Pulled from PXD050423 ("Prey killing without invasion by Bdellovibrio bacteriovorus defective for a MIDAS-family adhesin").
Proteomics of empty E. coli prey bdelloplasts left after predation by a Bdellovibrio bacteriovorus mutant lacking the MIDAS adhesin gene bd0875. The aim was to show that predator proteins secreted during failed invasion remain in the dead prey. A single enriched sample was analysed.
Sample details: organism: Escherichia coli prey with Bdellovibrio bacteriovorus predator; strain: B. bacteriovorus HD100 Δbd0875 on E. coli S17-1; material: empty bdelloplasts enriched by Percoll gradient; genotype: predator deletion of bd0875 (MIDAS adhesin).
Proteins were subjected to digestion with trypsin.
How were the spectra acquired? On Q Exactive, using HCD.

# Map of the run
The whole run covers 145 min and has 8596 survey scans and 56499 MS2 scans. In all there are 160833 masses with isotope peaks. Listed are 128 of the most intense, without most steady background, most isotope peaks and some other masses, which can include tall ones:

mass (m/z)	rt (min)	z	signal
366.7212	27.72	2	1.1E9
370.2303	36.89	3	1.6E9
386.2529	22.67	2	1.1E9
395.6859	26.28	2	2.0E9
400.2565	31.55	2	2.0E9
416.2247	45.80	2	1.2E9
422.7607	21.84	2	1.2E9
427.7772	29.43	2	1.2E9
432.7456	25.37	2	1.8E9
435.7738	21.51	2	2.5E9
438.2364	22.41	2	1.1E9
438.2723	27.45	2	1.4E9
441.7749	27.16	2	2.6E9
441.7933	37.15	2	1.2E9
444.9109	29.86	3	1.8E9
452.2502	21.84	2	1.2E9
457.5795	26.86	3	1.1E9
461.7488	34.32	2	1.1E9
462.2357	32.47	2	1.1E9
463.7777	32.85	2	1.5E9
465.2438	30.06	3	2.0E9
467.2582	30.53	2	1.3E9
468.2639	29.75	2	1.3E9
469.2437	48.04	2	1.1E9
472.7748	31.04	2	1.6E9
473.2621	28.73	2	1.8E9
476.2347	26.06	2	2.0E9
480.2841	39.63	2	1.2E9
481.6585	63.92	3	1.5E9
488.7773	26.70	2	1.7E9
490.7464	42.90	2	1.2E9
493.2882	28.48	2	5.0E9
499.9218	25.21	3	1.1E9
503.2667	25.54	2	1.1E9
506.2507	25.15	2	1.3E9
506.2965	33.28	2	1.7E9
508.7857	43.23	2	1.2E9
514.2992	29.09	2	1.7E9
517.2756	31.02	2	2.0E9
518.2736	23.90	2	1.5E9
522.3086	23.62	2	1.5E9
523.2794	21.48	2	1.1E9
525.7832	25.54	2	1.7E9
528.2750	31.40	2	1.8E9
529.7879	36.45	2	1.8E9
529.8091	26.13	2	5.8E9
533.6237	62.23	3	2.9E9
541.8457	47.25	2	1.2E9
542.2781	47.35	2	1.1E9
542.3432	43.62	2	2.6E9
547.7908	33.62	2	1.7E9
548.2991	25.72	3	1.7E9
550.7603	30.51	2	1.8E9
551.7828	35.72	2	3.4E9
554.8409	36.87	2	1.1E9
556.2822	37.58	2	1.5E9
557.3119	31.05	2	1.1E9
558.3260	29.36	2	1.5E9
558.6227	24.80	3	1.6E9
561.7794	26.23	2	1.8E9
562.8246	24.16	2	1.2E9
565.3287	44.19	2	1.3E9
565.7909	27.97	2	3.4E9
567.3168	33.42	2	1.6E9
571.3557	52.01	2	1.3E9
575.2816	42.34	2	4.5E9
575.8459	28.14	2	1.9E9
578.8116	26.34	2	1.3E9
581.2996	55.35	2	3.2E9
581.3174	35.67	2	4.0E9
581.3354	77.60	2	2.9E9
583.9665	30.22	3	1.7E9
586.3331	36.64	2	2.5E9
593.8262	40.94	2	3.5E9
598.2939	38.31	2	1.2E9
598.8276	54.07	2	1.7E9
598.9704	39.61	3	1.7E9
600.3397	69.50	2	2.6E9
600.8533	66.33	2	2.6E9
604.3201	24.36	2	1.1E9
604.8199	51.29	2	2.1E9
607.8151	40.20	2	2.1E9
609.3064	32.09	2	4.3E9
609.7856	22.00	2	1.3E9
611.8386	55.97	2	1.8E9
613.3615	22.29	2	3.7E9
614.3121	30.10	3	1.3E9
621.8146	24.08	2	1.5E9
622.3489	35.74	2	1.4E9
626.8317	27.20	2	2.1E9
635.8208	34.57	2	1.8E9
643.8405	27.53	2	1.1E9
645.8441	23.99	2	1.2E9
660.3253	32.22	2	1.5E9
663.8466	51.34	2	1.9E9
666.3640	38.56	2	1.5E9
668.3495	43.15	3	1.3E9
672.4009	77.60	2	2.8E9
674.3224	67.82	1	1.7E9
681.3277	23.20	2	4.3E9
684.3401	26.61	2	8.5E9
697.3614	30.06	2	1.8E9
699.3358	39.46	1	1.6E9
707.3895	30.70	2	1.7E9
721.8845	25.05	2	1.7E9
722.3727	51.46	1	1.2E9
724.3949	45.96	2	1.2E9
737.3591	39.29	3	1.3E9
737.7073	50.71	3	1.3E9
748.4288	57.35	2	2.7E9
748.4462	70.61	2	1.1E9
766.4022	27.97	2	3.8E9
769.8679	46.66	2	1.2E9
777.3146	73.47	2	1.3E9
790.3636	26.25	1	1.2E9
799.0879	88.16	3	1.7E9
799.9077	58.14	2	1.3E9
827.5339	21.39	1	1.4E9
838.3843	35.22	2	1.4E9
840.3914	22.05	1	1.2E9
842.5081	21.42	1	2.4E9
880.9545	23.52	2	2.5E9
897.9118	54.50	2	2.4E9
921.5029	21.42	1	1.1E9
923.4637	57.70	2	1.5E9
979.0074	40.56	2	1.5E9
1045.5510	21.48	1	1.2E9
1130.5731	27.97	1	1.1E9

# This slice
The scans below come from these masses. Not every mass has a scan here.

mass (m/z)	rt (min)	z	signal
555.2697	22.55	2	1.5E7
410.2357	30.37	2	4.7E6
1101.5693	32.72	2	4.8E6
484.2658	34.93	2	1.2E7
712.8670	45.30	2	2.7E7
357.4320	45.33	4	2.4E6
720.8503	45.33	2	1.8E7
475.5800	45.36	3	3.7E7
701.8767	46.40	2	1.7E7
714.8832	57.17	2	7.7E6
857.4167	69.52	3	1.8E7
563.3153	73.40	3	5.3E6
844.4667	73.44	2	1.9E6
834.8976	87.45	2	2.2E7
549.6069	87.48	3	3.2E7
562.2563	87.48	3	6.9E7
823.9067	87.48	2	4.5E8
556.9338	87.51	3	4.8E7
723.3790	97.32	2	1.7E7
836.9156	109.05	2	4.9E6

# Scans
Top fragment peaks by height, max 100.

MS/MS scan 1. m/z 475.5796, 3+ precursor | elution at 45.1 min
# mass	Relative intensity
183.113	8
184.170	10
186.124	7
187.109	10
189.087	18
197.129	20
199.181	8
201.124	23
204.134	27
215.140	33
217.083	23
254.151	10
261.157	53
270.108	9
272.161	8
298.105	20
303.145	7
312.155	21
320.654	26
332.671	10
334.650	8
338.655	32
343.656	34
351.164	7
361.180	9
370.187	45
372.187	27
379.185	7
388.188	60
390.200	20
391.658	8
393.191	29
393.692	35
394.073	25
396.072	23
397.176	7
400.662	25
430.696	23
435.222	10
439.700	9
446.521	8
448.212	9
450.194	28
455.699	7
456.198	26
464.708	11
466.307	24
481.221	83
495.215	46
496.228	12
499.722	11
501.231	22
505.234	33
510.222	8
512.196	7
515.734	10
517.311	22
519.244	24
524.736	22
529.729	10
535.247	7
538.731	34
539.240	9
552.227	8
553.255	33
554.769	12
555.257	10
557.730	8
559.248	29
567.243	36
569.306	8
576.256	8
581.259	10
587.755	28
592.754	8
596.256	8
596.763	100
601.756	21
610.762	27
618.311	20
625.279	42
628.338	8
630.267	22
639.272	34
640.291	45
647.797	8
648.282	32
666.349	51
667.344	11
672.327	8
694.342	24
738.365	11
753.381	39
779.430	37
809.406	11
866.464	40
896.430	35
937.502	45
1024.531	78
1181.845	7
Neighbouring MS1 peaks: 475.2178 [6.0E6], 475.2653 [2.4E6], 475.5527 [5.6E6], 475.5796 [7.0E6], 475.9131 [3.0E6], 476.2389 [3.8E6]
Interpretation: ASEISALIVEEGGK and a sodium ion in place of a proton (+21.982 Da), position not fixed by the fragments
ID confidence: very likely
Close rivals: none in contention
Ions assigned: 1024.53 y10, 261.16 y3, 640.29 y6, 937.50 y9, 866.46 y8, 753.38 y7, 372.19 y4-H2O, 204.13 y2, 320.65 y6++, 390.20 y4, 187.11 y2-NH3, 270.11 b3-H2O, 569.31 y11++, 186.12 y2-H2O

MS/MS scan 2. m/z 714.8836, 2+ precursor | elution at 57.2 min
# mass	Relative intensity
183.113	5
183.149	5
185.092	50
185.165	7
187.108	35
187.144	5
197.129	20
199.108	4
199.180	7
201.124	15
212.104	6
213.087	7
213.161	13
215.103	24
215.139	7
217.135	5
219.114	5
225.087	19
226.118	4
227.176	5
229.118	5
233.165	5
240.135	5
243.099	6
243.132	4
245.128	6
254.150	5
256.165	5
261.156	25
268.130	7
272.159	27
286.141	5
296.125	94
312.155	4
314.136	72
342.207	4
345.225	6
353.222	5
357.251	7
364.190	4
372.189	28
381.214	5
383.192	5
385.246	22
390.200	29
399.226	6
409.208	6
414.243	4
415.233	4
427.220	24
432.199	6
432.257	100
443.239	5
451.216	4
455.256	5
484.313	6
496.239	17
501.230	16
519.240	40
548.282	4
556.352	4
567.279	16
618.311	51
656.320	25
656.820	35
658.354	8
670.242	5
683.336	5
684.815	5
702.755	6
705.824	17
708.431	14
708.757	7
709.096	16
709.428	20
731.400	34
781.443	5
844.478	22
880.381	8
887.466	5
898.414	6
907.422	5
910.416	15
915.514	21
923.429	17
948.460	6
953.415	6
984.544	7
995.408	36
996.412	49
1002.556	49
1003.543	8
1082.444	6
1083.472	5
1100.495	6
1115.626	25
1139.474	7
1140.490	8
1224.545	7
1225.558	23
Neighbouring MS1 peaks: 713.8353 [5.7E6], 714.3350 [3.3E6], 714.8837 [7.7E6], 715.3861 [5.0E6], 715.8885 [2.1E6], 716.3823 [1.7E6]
Interpretation: (+26.02)-ASEISALIVEEGGK
ID confidence: likely
Close rivals: none in contention
Ions assigned: 296.13 b3-H2O, 314.14 b3, 618.31 y6, 185.09 b2, 1002.56 y10, 519.24 y5, 187.11 y2-NH3, 731.40 y7, 390.20 y4, 372.19 y4-H2O, 272.16 int. ISA, 261.16 y3, 1115.63 y11, 427.22 b4, 385.25 int. ISAL, 844.48 y8, 915.51 y9, 496.24 b5-H2O, 567.28 b6-H2O, 501.23 y5-H2O, 201.12 int. IS, 213.16 int. IV, 984.54 y10-H2O, 185.17 int. IV-CO, 199.18 int. LI-CO, 215.14 int. EI-CO, 399.23 a4, 409.21 b4-H2O, 229.12 int. VE, 227.18 int. LI, 254.15 int. ISA-H2O, 286.14 a3, 183.11 int. IS-H2O, 243.13 int. EI

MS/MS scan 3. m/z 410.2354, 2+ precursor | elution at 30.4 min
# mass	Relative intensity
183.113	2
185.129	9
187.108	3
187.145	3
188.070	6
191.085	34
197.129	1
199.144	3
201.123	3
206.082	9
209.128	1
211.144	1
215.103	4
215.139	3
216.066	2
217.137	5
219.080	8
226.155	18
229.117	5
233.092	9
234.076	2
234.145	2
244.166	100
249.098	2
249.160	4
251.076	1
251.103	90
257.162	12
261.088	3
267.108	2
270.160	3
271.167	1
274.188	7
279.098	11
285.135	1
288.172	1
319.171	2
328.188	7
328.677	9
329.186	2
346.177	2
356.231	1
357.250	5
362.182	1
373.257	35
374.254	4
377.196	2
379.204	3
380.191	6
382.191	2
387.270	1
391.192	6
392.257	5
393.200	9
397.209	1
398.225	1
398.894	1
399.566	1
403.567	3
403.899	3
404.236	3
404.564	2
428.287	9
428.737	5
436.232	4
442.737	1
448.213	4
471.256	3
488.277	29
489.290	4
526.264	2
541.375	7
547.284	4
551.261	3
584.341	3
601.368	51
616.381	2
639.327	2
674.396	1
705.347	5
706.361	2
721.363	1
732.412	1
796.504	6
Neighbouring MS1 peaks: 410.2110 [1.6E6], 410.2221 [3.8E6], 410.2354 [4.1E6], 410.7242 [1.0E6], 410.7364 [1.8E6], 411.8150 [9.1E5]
Interpretation: DYIAIPK
ID confidence: very likely
Close rivals: none in contention
Ions assigned: 244.17 y2, 251.10 a2, 226.16 y2-H2O, 279.10 b2, 428.29 y4, 541.38 y5, 357.25 y3, 261.09 b2-H2O

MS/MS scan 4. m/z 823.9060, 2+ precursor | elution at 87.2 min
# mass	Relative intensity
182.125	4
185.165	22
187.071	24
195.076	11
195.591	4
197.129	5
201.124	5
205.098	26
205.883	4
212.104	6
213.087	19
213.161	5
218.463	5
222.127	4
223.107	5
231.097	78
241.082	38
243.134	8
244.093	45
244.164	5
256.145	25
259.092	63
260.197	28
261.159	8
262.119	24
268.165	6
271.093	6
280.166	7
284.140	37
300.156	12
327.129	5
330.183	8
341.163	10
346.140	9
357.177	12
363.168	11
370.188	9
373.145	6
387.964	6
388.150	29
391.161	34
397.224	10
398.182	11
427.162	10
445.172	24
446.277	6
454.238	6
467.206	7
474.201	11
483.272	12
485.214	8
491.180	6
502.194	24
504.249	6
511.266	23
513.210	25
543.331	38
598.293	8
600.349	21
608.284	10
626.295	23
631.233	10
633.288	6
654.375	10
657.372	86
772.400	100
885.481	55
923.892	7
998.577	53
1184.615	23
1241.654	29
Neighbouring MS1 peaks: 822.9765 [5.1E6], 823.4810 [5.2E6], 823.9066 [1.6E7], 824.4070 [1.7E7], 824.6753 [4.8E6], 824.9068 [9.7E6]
Interpretation: EEFGGELIDGGPWLK
ID confidence: near certain
Close rivals: none in contention
Ions assigned: 772.40 y7, 657.37 y6, 231.10 a2, 259.09 b2, 885.48 y8, 998.58 y9, 244.09 int. GGE, 241.08 b2-H2O, 543.33 y4, 284.14 int. PW, 391.16 int. EFGG, 1241.65 y12, 388.15 b3-H2O, 260.20 y2, 205.10 int. FG, 256.15 int. PW-CO, 187.07 int. GE, 502.19 b5-H2O, 262.12 int. FGG, 445.17 b4-H2O, 600.35 y5, 300.16 int. GEL, 357.18 int. GGEL, 398.18 int. GGPW, 341.16 int. GPW, 397.22 int. PWL, 631.23 b6-H2O, 243.13 int. EL, 446.28 y3, 212.10 int. GGP, 327.13 int. DGGP

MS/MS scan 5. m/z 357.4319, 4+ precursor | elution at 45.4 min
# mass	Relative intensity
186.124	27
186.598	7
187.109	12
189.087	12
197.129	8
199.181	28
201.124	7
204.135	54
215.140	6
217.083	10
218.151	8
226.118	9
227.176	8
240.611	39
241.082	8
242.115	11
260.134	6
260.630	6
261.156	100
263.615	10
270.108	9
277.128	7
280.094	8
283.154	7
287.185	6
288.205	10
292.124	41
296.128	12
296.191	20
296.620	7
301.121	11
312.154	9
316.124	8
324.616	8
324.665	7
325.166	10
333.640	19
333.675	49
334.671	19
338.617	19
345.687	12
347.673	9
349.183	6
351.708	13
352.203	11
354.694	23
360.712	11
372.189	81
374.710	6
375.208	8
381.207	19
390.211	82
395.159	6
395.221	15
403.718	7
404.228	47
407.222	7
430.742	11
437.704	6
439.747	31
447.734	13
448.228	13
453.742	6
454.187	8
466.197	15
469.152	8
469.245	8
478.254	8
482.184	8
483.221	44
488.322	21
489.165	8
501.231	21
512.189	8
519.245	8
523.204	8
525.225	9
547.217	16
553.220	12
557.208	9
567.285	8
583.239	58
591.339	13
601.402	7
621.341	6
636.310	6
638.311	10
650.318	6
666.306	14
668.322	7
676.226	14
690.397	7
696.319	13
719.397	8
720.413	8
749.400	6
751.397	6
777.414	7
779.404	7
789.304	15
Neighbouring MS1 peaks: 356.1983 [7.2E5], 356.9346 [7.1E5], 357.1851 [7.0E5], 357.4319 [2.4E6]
Interpretation: ASEISALIVEEGGK with an aluminium ion in place of three protons (+23.958 Da) (unlocalised)
ID confidence: toss-up
Close rivals: none in contention
Ions assigned: 261.16 y3, 372.19 y4-H2O, 583.24 b6, 204.14 y2, 186.12 y2-H2O, 501.23 y5-H2O, 696.32 b7, 187.11 y2-NH3, 512.19 b5, 519.25 y5, 668.32 a7, 186.60 y4-H2O++

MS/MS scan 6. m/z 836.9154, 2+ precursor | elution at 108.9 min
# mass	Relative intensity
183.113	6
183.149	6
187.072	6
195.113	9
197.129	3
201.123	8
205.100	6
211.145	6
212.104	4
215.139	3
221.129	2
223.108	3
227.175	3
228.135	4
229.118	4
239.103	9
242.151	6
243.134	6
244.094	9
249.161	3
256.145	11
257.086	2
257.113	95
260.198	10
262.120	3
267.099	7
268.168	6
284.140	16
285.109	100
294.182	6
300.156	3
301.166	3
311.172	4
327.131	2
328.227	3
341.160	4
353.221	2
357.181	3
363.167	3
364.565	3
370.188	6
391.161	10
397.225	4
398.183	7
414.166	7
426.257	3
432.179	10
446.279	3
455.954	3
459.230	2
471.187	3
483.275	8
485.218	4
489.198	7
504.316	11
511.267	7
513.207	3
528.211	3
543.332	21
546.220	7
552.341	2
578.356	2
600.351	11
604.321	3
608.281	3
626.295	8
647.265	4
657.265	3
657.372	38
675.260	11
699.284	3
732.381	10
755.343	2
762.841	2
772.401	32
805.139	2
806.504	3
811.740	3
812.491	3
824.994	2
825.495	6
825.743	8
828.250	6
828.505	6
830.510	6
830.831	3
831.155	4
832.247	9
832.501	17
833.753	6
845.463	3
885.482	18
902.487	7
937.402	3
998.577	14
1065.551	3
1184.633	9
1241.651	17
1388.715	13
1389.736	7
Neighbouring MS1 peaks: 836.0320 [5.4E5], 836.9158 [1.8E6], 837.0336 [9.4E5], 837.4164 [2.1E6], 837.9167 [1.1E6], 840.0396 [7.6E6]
Compared with scan 4, this peptide measures about 26.02 Da heavier. The peaks in common include that scan's y3, y4, y5, y6, y7, y8, y9 and y12. Moved by the same mass: that scan's b2 to 285.11.
Interpretation: (+26.02)-EEFGGELIDGGPWLK
ID confidence: very likely
Close rivals: none in contention
Ions assigned: 285.11 b2, 257.11 a2, 657.37 y6, 772.40 y7, 543.33 y4, 885.48 y8, 1241.65 y12, 284.14 int. PW, 998.58 y9, 1388.72 y13, 675.26 b6, 600.35 y5, 256.15 int. PW-CO, 391.16 int. EFGG, 260.20 y2, 432.18 b3, 1184.63 y11, 244.09 int. GGE, 201.12 int. ID-CO, 489.20 b4, 267.10 b2-H2O, 414.17 b3-H2O, 546.22 b5, 398.18 int. GGPW, 205.10 int. FG, 243.13 int. EL, 187.07 int. GE, 341.16 int. GPW, 397.23 int. PWL, 229.12 int. ID, 212.10 int. GGP, 647.27 a6, 215.14 int. EL-CO, 262.12 int. FGG, 446.28 y3, 300.16 int. GEL, 528.21 b5-H2O, 471.19 b4-H2O, 227.18 int. LI, 327.13 int. DGGP

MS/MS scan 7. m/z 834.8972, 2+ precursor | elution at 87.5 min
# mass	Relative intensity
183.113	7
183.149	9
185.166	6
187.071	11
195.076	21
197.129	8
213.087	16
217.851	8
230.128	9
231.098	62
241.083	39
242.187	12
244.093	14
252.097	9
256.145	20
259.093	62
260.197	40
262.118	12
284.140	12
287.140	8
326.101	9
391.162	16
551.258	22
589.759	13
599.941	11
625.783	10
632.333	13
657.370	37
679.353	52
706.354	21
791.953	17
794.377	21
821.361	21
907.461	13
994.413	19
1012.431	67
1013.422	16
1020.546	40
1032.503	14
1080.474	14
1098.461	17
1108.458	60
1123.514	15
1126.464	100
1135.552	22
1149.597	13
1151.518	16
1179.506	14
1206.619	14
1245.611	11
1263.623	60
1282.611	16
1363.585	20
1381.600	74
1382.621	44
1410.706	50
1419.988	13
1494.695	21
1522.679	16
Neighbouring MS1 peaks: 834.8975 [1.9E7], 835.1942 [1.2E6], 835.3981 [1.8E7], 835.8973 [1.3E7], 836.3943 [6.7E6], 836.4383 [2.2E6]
Compared with scan 4, the neutral mass is about 21.98 Da heavier. Recurring here: scan 4's b2, y2 and y6. Moved by the same mass: scan 4's y7 to 794.38, y8 to 907.46, y9 to 1020.55, y12 to 1263.62.
Interpretation: EEFGGELIDGGPWLK + a sodium ion in place of a proton (+21.982 Da) (site open)
ID confidence: very likely
Close rivals: none in contention
Ions assigned: 1126.46 b11, 1012.43 b9, 231.10 a2, 259.09 b2, 1263.62 y12, 1108.46 b11-H2O, 1410.71 y13, 1020.55 y9, 260.20 y2, 241.08 b2-H2O, 657.37 y6, 1494.70 a14, 794.38 y7, 256.15 int. PW-CO, 994.41 b9-H2O, 391.16 int. EFGG, 1522.68 b14, 244.09 int. GGE, 1206.62 y11, 907.46 y8, 632.33 y12++, 1149.60 y10, 284.14 int. PW, 242.19 y2-H2O, 262.12 int. FGG, 187.07 int. GE, 1245.61 y12-H2O

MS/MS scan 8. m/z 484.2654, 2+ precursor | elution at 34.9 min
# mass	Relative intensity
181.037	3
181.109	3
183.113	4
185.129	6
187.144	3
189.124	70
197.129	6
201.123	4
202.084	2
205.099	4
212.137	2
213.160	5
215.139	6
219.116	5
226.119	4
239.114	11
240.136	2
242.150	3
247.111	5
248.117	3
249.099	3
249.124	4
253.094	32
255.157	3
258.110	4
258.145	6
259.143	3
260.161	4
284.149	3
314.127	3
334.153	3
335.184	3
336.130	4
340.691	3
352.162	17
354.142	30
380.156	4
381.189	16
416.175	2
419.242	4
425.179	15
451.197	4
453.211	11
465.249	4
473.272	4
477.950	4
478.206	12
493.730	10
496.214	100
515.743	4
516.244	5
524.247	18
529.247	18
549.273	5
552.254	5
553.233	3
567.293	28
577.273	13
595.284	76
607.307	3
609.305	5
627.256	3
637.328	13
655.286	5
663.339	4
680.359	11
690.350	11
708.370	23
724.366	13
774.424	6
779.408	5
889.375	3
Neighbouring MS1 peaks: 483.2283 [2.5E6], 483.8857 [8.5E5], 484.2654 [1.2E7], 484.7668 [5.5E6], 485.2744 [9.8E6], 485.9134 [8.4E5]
Interpretation: AATHDVLAGL
ID confidence: near certain
Close rivals: none in contention
Ions assigned: 496.21 b5, 595.28 b6, 189.12 y2, 253.09 int. HD, 354.14 int. THD, 567.29 a6, 708.37 b7, 352.16 int. HDV, 381.19 b4, 425.18 int. ATHD, 577.27 b6-H2O, 478.21 b5-H2O, 239.11 int. TH, 453.21 int. THDV, 185.13 int. LA, 779.41 b8, 213.16 int. VL, 465.25 int. HDVL, 260.16 y3, 226.12 b3-H2O, 336.13 int. THD-H2O, 242.15 y3-H2O

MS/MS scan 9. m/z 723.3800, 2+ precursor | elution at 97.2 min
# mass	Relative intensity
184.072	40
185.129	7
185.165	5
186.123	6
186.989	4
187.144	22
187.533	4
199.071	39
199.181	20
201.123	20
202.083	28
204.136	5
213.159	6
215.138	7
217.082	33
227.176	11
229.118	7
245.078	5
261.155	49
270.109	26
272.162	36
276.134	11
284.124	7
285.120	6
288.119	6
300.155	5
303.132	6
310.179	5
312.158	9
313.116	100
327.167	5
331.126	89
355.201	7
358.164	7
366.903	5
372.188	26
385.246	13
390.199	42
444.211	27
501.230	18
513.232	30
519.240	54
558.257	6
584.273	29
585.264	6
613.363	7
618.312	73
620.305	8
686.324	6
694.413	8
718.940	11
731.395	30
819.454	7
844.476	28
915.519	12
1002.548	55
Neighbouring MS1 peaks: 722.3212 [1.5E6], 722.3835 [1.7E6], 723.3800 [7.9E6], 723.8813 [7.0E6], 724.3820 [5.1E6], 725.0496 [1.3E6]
Against scan 1, the neutral mass is about 21.03 Da heavier. The peaks in common include that scan's y2, y3 and y4.
Interpretation: (+43.01)-ASEISALIVEEGGK
ID confidence: very likely
Close rivals: none in contention
Ions assigned: 313.12 b3-H2O, 331.13 b3, 618.31 y6, 1002.55 y10, 519.24 y5, 261.16 y3, 390.20 y4, 184.07 b2-H2O, 199.07 int. SE-H2O, 272.16 int. ISA, 217.08 int. SE, 731.40 y7, 513.23 b5-H2O, 584.27 b6-H2O, 202.08 b2, 844.48 y8, 444.21 b4, 372.19 y4-H2O, 201.12 int. IS, 199.18 int. LI-CO, 501.23 y5-H2O, 385.25 int. ISAL, 915.52 y9, 227.18 int. LI, 185.13 int. AL, 358.16 int. VEE, 229.12 int. VE, 186.12 y2-H2O, 303.13 a3, 213.16 int. IV, 185.17 int. IV-CO, 204.14 y2

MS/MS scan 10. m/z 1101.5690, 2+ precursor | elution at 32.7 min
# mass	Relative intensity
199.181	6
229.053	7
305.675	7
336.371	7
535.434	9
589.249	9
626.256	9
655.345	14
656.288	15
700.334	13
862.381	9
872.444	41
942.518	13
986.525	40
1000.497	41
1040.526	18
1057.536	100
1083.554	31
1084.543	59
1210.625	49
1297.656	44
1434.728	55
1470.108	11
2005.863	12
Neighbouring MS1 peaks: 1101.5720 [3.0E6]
Interpretation: IAEQNVIHSPLPQGQQWTR
ID confidence: very likely
Close rivals: none in contention
Ions assigned: 1434.73 y12, 1210.63 y10, 1297.66 y11, 1000.50 y8, 872.44 y15-NH3++, 655.35 b6

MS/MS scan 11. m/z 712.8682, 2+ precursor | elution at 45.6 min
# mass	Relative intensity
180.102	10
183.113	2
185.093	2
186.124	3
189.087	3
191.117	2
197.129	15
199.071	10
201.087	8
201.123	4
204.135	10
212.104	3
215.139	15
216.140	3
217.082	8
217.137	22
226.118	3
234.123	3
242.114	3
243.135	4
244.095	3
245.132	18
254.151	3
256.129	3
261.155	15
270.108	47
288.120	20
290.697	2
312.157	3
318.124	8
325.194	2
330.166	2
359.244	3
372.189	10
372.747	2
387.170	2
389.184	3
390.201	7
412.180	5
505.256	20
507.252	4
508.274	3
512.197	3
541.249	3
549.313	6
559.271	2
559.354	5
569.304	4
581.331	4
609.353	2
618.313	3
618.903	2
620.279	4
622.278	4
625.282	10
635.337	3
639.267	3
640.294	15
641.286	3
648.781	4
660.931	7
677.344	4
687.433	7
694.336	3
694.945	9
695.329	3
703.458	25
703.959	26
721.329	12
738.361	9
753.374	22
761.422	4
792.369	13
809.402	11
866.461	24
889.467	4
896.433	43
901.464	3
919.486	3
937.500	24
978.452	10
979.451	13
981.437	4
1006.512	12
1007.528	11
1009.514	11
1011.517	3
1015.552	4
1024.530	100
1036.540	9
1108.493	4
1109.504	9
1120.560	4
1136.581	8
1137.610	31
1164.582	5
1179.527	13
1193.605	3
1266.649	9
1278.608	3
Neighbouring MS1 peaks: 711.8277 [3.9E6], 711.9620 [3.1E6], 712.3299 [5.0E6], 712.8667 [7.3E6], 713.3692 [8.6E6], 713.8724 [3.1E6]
The same neutral mass as scan 1, in a different charge state. The peaks in common include scan 1's y3, y4, y6, y7, y8, y9, y10 and y11++.
Interpretation: ASEISALIVEEGGK plus a sodium ion in place of a proton (+21.982 Da), site not determined
ID confidence: very likely
Close rivals: none in contention
Ions assigned: 1024.53 y10, 270.11 b3-H2O, 1137.61 y11, 937.50 y9, 866.46 y8, 753.37 y7, 288.12 b3, 261.16 y3, 640.29 y6, 215.14 int. EI-CO, 1006.51 y10-H2O, 204.14 y2, 372.19 y4-H2O, 199.07 int. SE-H2O, 1266.65 y12, 217.08 int. SE, 1136.58 a11, 390.20 y4, 1164.58 b11, 243.14 int. EI, 622.28 y6-H2O, 201.12 int. IS, 569.30 y11++, 677.34 y13++, 186.12 y2-H2O, 189.09 int. SE-CO, 312.16 int. SEI-H2O, 919.49 y9-H2O, 216.14 int. EI-CO 13C, 244.10 int. EGG, 1278.61 b13, 330.17 int. SEI, 183.11 int. IS-H2O, 559.27 b6

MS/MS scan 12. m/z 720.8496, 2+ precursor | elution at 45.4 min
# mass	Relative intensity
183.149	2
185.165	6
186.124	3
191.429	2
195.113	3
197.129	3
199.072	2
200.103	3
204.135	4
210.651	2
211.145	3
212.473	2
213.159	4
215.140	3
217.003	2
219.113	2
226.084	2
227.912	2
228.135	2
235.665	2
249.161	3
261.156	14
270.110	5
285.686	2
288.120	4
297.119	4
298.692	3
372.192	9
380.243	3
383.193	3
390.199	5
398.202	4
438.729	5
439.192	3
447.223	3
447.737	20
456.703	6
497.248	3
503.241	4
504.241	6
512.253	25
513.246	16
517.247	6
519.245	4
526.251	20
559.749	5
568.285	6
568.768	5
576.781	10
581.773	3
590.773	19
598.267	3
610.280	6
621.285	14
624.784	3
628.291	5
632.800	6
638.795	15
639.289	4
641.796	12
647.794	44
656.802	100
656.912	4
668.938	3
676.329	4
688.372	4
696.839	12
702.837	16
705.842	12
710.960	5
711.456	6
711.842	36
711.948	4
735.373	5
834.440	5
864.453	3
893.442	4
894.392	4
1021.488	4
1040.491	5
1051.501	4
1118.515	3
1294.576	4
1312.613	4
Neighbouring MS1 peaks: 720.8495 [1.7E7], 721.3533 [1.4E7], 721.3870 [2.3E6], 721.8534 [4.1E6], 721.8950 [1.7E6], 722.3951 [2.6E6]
Interpretation: ASEISALIVEEGGK + a calcium ion in place of two protons (+37.947 Da) (site open)
ID confidence: toss-up
Close rivals: none in contention
Ions assigned: 711.84 parent-H2O++, 261.16 y3, 372.19 y4-H2O, 568.29 y11-H2O++, 270.11 b3-H2O, 390.20 y4, 1040.49 y10, 1294.58 b13, 1051.50 b10, 204.14 y2, 676.33 y13-H2O++, 288.12 b3, 383.19 b4-H2O, 186.12 y2-H2O

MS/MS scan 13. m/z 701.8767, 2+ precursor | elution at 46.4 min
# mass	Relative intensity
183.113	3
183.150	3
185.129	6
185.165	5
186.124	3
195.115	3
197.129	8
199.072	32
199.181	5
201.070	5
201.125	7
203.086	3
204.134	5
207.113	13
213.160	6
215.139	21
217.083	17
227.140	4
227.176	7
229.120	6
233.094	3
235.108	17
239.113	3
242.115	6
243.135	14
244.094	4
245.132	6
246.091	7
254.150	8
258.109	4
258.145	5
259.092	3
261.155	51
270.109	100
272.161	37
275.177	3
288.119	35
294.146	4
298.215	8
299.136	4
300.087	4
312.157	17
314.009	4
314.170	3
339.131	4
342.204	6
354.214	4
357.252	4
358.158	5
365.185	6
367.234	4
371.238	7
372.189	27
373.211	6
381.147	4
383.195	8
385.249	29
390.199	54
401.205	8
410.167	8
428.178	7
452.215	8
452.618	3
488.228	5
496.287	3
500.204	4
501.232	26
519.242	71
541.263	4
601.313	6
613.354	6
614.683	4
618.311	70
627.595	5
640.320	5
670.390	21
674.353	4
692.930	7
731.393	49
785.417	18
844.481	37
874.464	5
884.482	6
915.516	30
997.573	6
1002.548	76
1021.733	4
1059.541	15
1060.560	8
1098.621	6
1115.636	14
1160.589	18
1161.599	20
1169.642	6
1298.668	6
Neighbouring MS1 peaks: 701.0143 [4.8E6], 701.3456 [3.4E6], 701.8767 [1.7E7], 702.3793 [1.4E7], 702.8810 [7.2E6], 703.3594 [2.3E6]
Against scan 1, the neutral mass is about 21.98 Da lighter. Recurring here: scan 1's y2, y3 and y4. Moved by the same mass: that scan's y6 to 618.31, y7 to 731.39, y8 to 844.48, y9 to 915.52, y10 to 1002.55.
Interpretation: ASEISALIVEEGGK
ID confidence: near certain
Close rivals: none in contention
Ions assigned: 270.11 b3-H2O, 1002.55 y10, 519.24 y5, 618.31 y6, 390.20 y4, 261.16 y3, 731.39 y7, 844.48 y8, 272.16 int. ISA, 288.12 b3, 199.07 int. SE-H2O, 915.52 y9, 372.19 y4-H2O, 501.23 y5-H2O, 215.14 int. EI-CO, 217.08 int. SE, 243.14 int. EI, 1115.64 y11, 383.20 b4-H2O, 254.15 int. ISA-H2O, 401.21 b4, 298.22 int. ALI, 201.13 int. IS, 227.18 int. LI, 229.12 int. VE, 373.21 a4, 185.13 int. AL, 213.16 int. IV, 342.20 int. IVE, 185.17 int. IV-CO, 204.13 y2, 199.18 int. LI-CO, 541.26 b6-H2O, 244.09 int. EGG, 186.12 y2-H2O, 259.09 int. EE, 183.11 int. IS-H2O
Probable co-eluting peptide: MNELMALHTGQSLEQIER, charge 3, m/z 700.68; its peaks: 246.09 b2, 674.35 y5, 874.46 y7, 1059.54 y9, 1160.59 y10

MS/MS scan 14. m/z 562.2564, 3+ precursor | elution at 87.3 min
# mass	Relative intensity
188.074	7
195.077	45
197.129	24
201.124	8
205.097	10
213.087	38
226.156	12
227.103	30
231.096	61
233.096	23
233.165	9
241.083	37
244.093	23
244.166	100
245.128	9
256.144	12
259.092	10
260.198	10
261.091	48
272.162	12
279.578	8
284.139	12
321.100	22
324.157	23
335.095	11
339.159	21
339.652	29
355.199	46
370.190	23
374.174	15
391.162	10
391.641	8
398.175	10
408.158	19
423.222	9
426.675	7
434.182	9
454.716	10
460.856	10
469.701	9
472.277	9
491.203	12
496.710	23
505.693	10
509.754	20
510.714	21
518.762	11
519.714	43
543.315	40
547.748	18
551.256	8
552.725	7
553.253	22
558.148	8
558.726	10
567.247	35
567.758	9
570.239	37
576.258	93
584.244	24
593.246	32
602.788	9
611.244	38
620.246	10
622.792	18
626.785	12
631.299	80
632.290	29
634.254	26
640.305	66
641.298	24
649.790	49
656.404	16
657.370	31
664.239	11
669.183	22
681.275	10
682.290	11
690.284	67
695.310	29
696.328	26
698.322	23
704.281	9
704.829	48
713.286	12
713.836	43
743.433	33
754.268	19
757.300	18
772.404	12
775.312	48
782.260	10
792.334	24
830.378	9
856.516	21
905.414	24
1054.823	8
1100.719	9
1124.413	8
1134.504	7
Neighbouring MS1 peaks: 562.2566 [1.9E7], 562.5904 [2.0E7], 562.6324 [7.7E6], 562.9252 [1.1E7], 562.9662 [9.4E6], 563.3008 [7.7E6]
Interpretation: EEFGGELIDGGPWLK plus a calcium ion in place of two protons (+37.947 Da), site not determined
ID confidence: toss-up
Close rivals: none in contention
Ions assigned: 631.30 y12-H2O++, 640.31 y12++, 231.10 a2, 704.83 y13-H2O++, 713.84 y13++, 241.08 b2-H2O, 657.37 y6, 905.41 y8-H2O, 792.33 y7-H2O, 244.09 int. GGE, 509.75 y9-H2O++, 518.76 y9++, 391.16 int. EFGG, 260.20 y2, 259.09 b2, 602.79 y11-H2O++, 1124.41 b11-H2O

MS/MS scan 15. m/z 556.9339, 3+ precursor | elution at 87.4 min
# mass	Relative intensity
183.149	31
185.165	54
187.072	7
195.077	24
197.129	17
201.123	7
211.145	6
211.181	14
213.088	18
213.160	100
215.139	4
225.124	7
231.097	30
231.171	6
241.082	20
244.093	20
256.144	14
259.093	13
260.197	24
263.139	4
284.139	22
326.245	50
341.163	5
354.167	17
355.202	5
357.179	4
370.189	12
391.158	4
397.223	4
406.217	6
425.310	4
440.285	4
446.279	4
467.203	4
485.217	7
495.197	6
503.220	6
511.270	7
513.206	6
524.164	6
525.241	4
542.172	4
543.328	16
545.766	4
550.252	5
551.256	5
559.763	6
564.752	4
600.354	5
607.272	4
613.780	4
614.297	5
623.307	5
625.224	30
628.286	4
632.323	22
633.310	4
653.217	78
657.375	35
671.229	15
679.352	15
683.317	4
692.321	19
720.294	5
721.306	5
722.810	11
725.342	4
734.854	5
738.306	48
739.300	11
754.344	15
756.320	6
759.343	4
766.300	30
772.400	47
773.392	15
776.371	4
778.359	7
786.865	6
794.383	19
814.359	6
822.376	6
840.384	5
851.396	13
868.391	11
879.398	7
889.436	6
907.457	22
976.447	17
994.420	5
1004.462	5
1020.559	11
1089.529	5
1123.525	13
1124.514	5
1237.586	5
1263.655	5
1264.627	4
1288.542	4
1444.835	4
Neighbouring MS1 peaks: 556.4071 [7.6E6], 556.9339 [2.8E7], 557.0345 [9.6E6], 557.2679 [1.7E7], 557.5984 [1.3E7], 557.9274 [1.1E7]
Same neutral mass as scan 7, at another charge and at about the same time. Recurring here: that scan's b2, y2, y6, y7, y8, y9 and y12++.
Interpretation: EEFGGELIDGGPWLK + a sodium ion in place of a proton (+21.982 Da) (site open)
ID confidence: very likely
Close rivals: none in contention
Ions assigned: 657.38 y6, 231.10 a2, 260.20 y2, 632.32 y12++, 907.46 y8, 241.08 b2-H2O, 794.38 y7, 543.33 y4, 259.09 b2, 1020.56 y9, 623.31 y12-H2O++, 551.26 parent-NH3+++, 600.35 y5, 1263.66 y12, 994.42 b9-H2O, 776.37 y7-H2O, 446.28 y3

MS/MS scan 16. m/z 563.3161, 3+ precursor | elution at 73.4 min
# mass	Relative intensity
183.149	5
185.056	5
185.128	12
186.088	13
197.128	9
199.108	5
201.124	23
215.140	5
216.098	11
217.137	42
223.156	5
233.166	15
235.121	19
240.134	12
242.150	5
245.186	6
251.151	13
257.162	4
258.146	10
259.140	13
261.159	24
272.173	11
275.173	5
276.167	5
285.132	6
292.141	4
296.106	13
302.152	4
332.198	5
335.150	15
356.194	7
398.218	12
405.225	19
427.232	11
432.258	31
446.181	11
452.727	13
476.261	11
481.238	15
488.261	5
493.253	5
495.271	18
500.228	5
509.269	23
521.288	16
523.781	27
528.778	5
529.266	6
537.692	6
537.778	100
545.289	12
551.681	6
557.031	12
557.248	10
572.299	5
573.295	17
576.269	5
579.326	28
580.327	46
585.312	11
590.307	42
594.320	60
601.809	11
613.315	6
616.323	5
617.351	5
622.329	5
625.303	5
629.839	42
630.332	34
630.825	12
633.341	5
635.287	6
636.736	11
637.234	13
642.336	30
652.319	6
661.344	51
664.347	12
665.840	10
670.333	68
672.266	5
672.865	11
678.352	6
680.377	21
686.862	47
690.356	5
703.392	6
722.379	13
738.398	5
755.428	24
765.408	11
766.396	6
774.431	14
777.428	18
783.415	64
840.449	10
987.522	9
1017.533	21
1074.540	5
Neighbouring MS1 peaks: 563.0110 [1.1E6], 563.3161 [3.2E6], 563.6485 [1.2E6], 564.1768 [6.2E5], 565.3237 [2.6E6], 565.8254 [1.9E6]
Interpretation: LGSQFHIPHGLANALL
ID confidence: near certain
Close rivals: none in contention
Ions assigned: 537.78 b10++, 670.33 b6, 783.42 b7, 594.32 b11++, 686.86 b13++, 590.31 int. PHGLAN, 629.84 b12++, 642.34 a6, 509.27 b9++, 1017.53 b9, 405.23 int. IPHG, 495.27 int. FHIP, 722.38 b14++, 398.22 int. FHI, 240.13 b3-H2O, 585.31 b11-H2O++, 765.41 b7-H2O, 476.26 int. PHGLA, 258.15 b3, 356.19 int. GLAN, 245.19 y2, 652.32 b6-H2O, 678.35 b13-NH3++, 529.27 b10-NH3++, 766.40 b7-NH3, 242.15 int. GLA, 500.23 int. SQFH, 1074.54 b10, 528.78 b10-H2O++, 292.14 int. PHG

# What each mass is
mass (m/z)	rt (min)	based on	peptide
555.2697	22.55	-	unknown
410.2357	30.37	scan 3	DYIAIPK
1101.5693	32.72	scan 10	IAEQNVIHSPLPQGQQWTR
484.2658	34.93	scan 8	AATHDVLAGL
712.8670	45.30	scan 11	ASEISALIVEEGGK plus a sodium ion in place of a proton (+21.982 Da), site not determined
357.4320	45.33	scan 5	ASEISALIVEEGGK + an aluminium ion in place of three protons (+23.958 Da) (site open) (only a guess)
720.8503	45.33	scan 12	ASEISALIVEEGGK plus a calcium ion in place of two protons (+37.947 Da), site not determined (only a guess)
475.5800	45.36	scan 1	ASEISALIVEEGGK with a sodium ion in place of a proton (+21.982 Da); the site is not settled
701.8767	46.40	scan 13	ASEISALIVEEGGK
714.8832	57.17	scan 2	(+26.02)-ASEISALIVEEGGK (uncertain)
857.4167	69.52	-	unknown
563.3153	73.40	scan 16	LGSQFHIPHGLANALL
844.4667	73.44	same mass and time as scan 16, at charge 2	LGSQFHIPHGLANALL
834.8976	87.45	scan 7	EEFGGELIDGGPWLK and a sodium ion in place of a proton (+21.982 Da), position not fixed by the fragments
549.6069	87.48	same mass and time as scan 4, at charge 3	EEFGGELIDGGPWLK
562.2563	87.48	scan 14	EEFGGELIDGGPWLK, carrying a calcium ion in place of two protons (+37.947 Da) at an undetermined site (only a guess)
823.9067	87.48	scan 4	EEFGGELIDGGPWLK
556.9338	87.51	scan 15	EEFGGELIDGGPWLK, carrying a sodium ion in place of a proton (+21.982 Da) at an undetermined site
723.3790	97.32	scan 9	(+43.01)-ASEISALIVEEGGK
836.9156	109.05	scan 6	(+26.02)-EEFGGELIDGGPWLK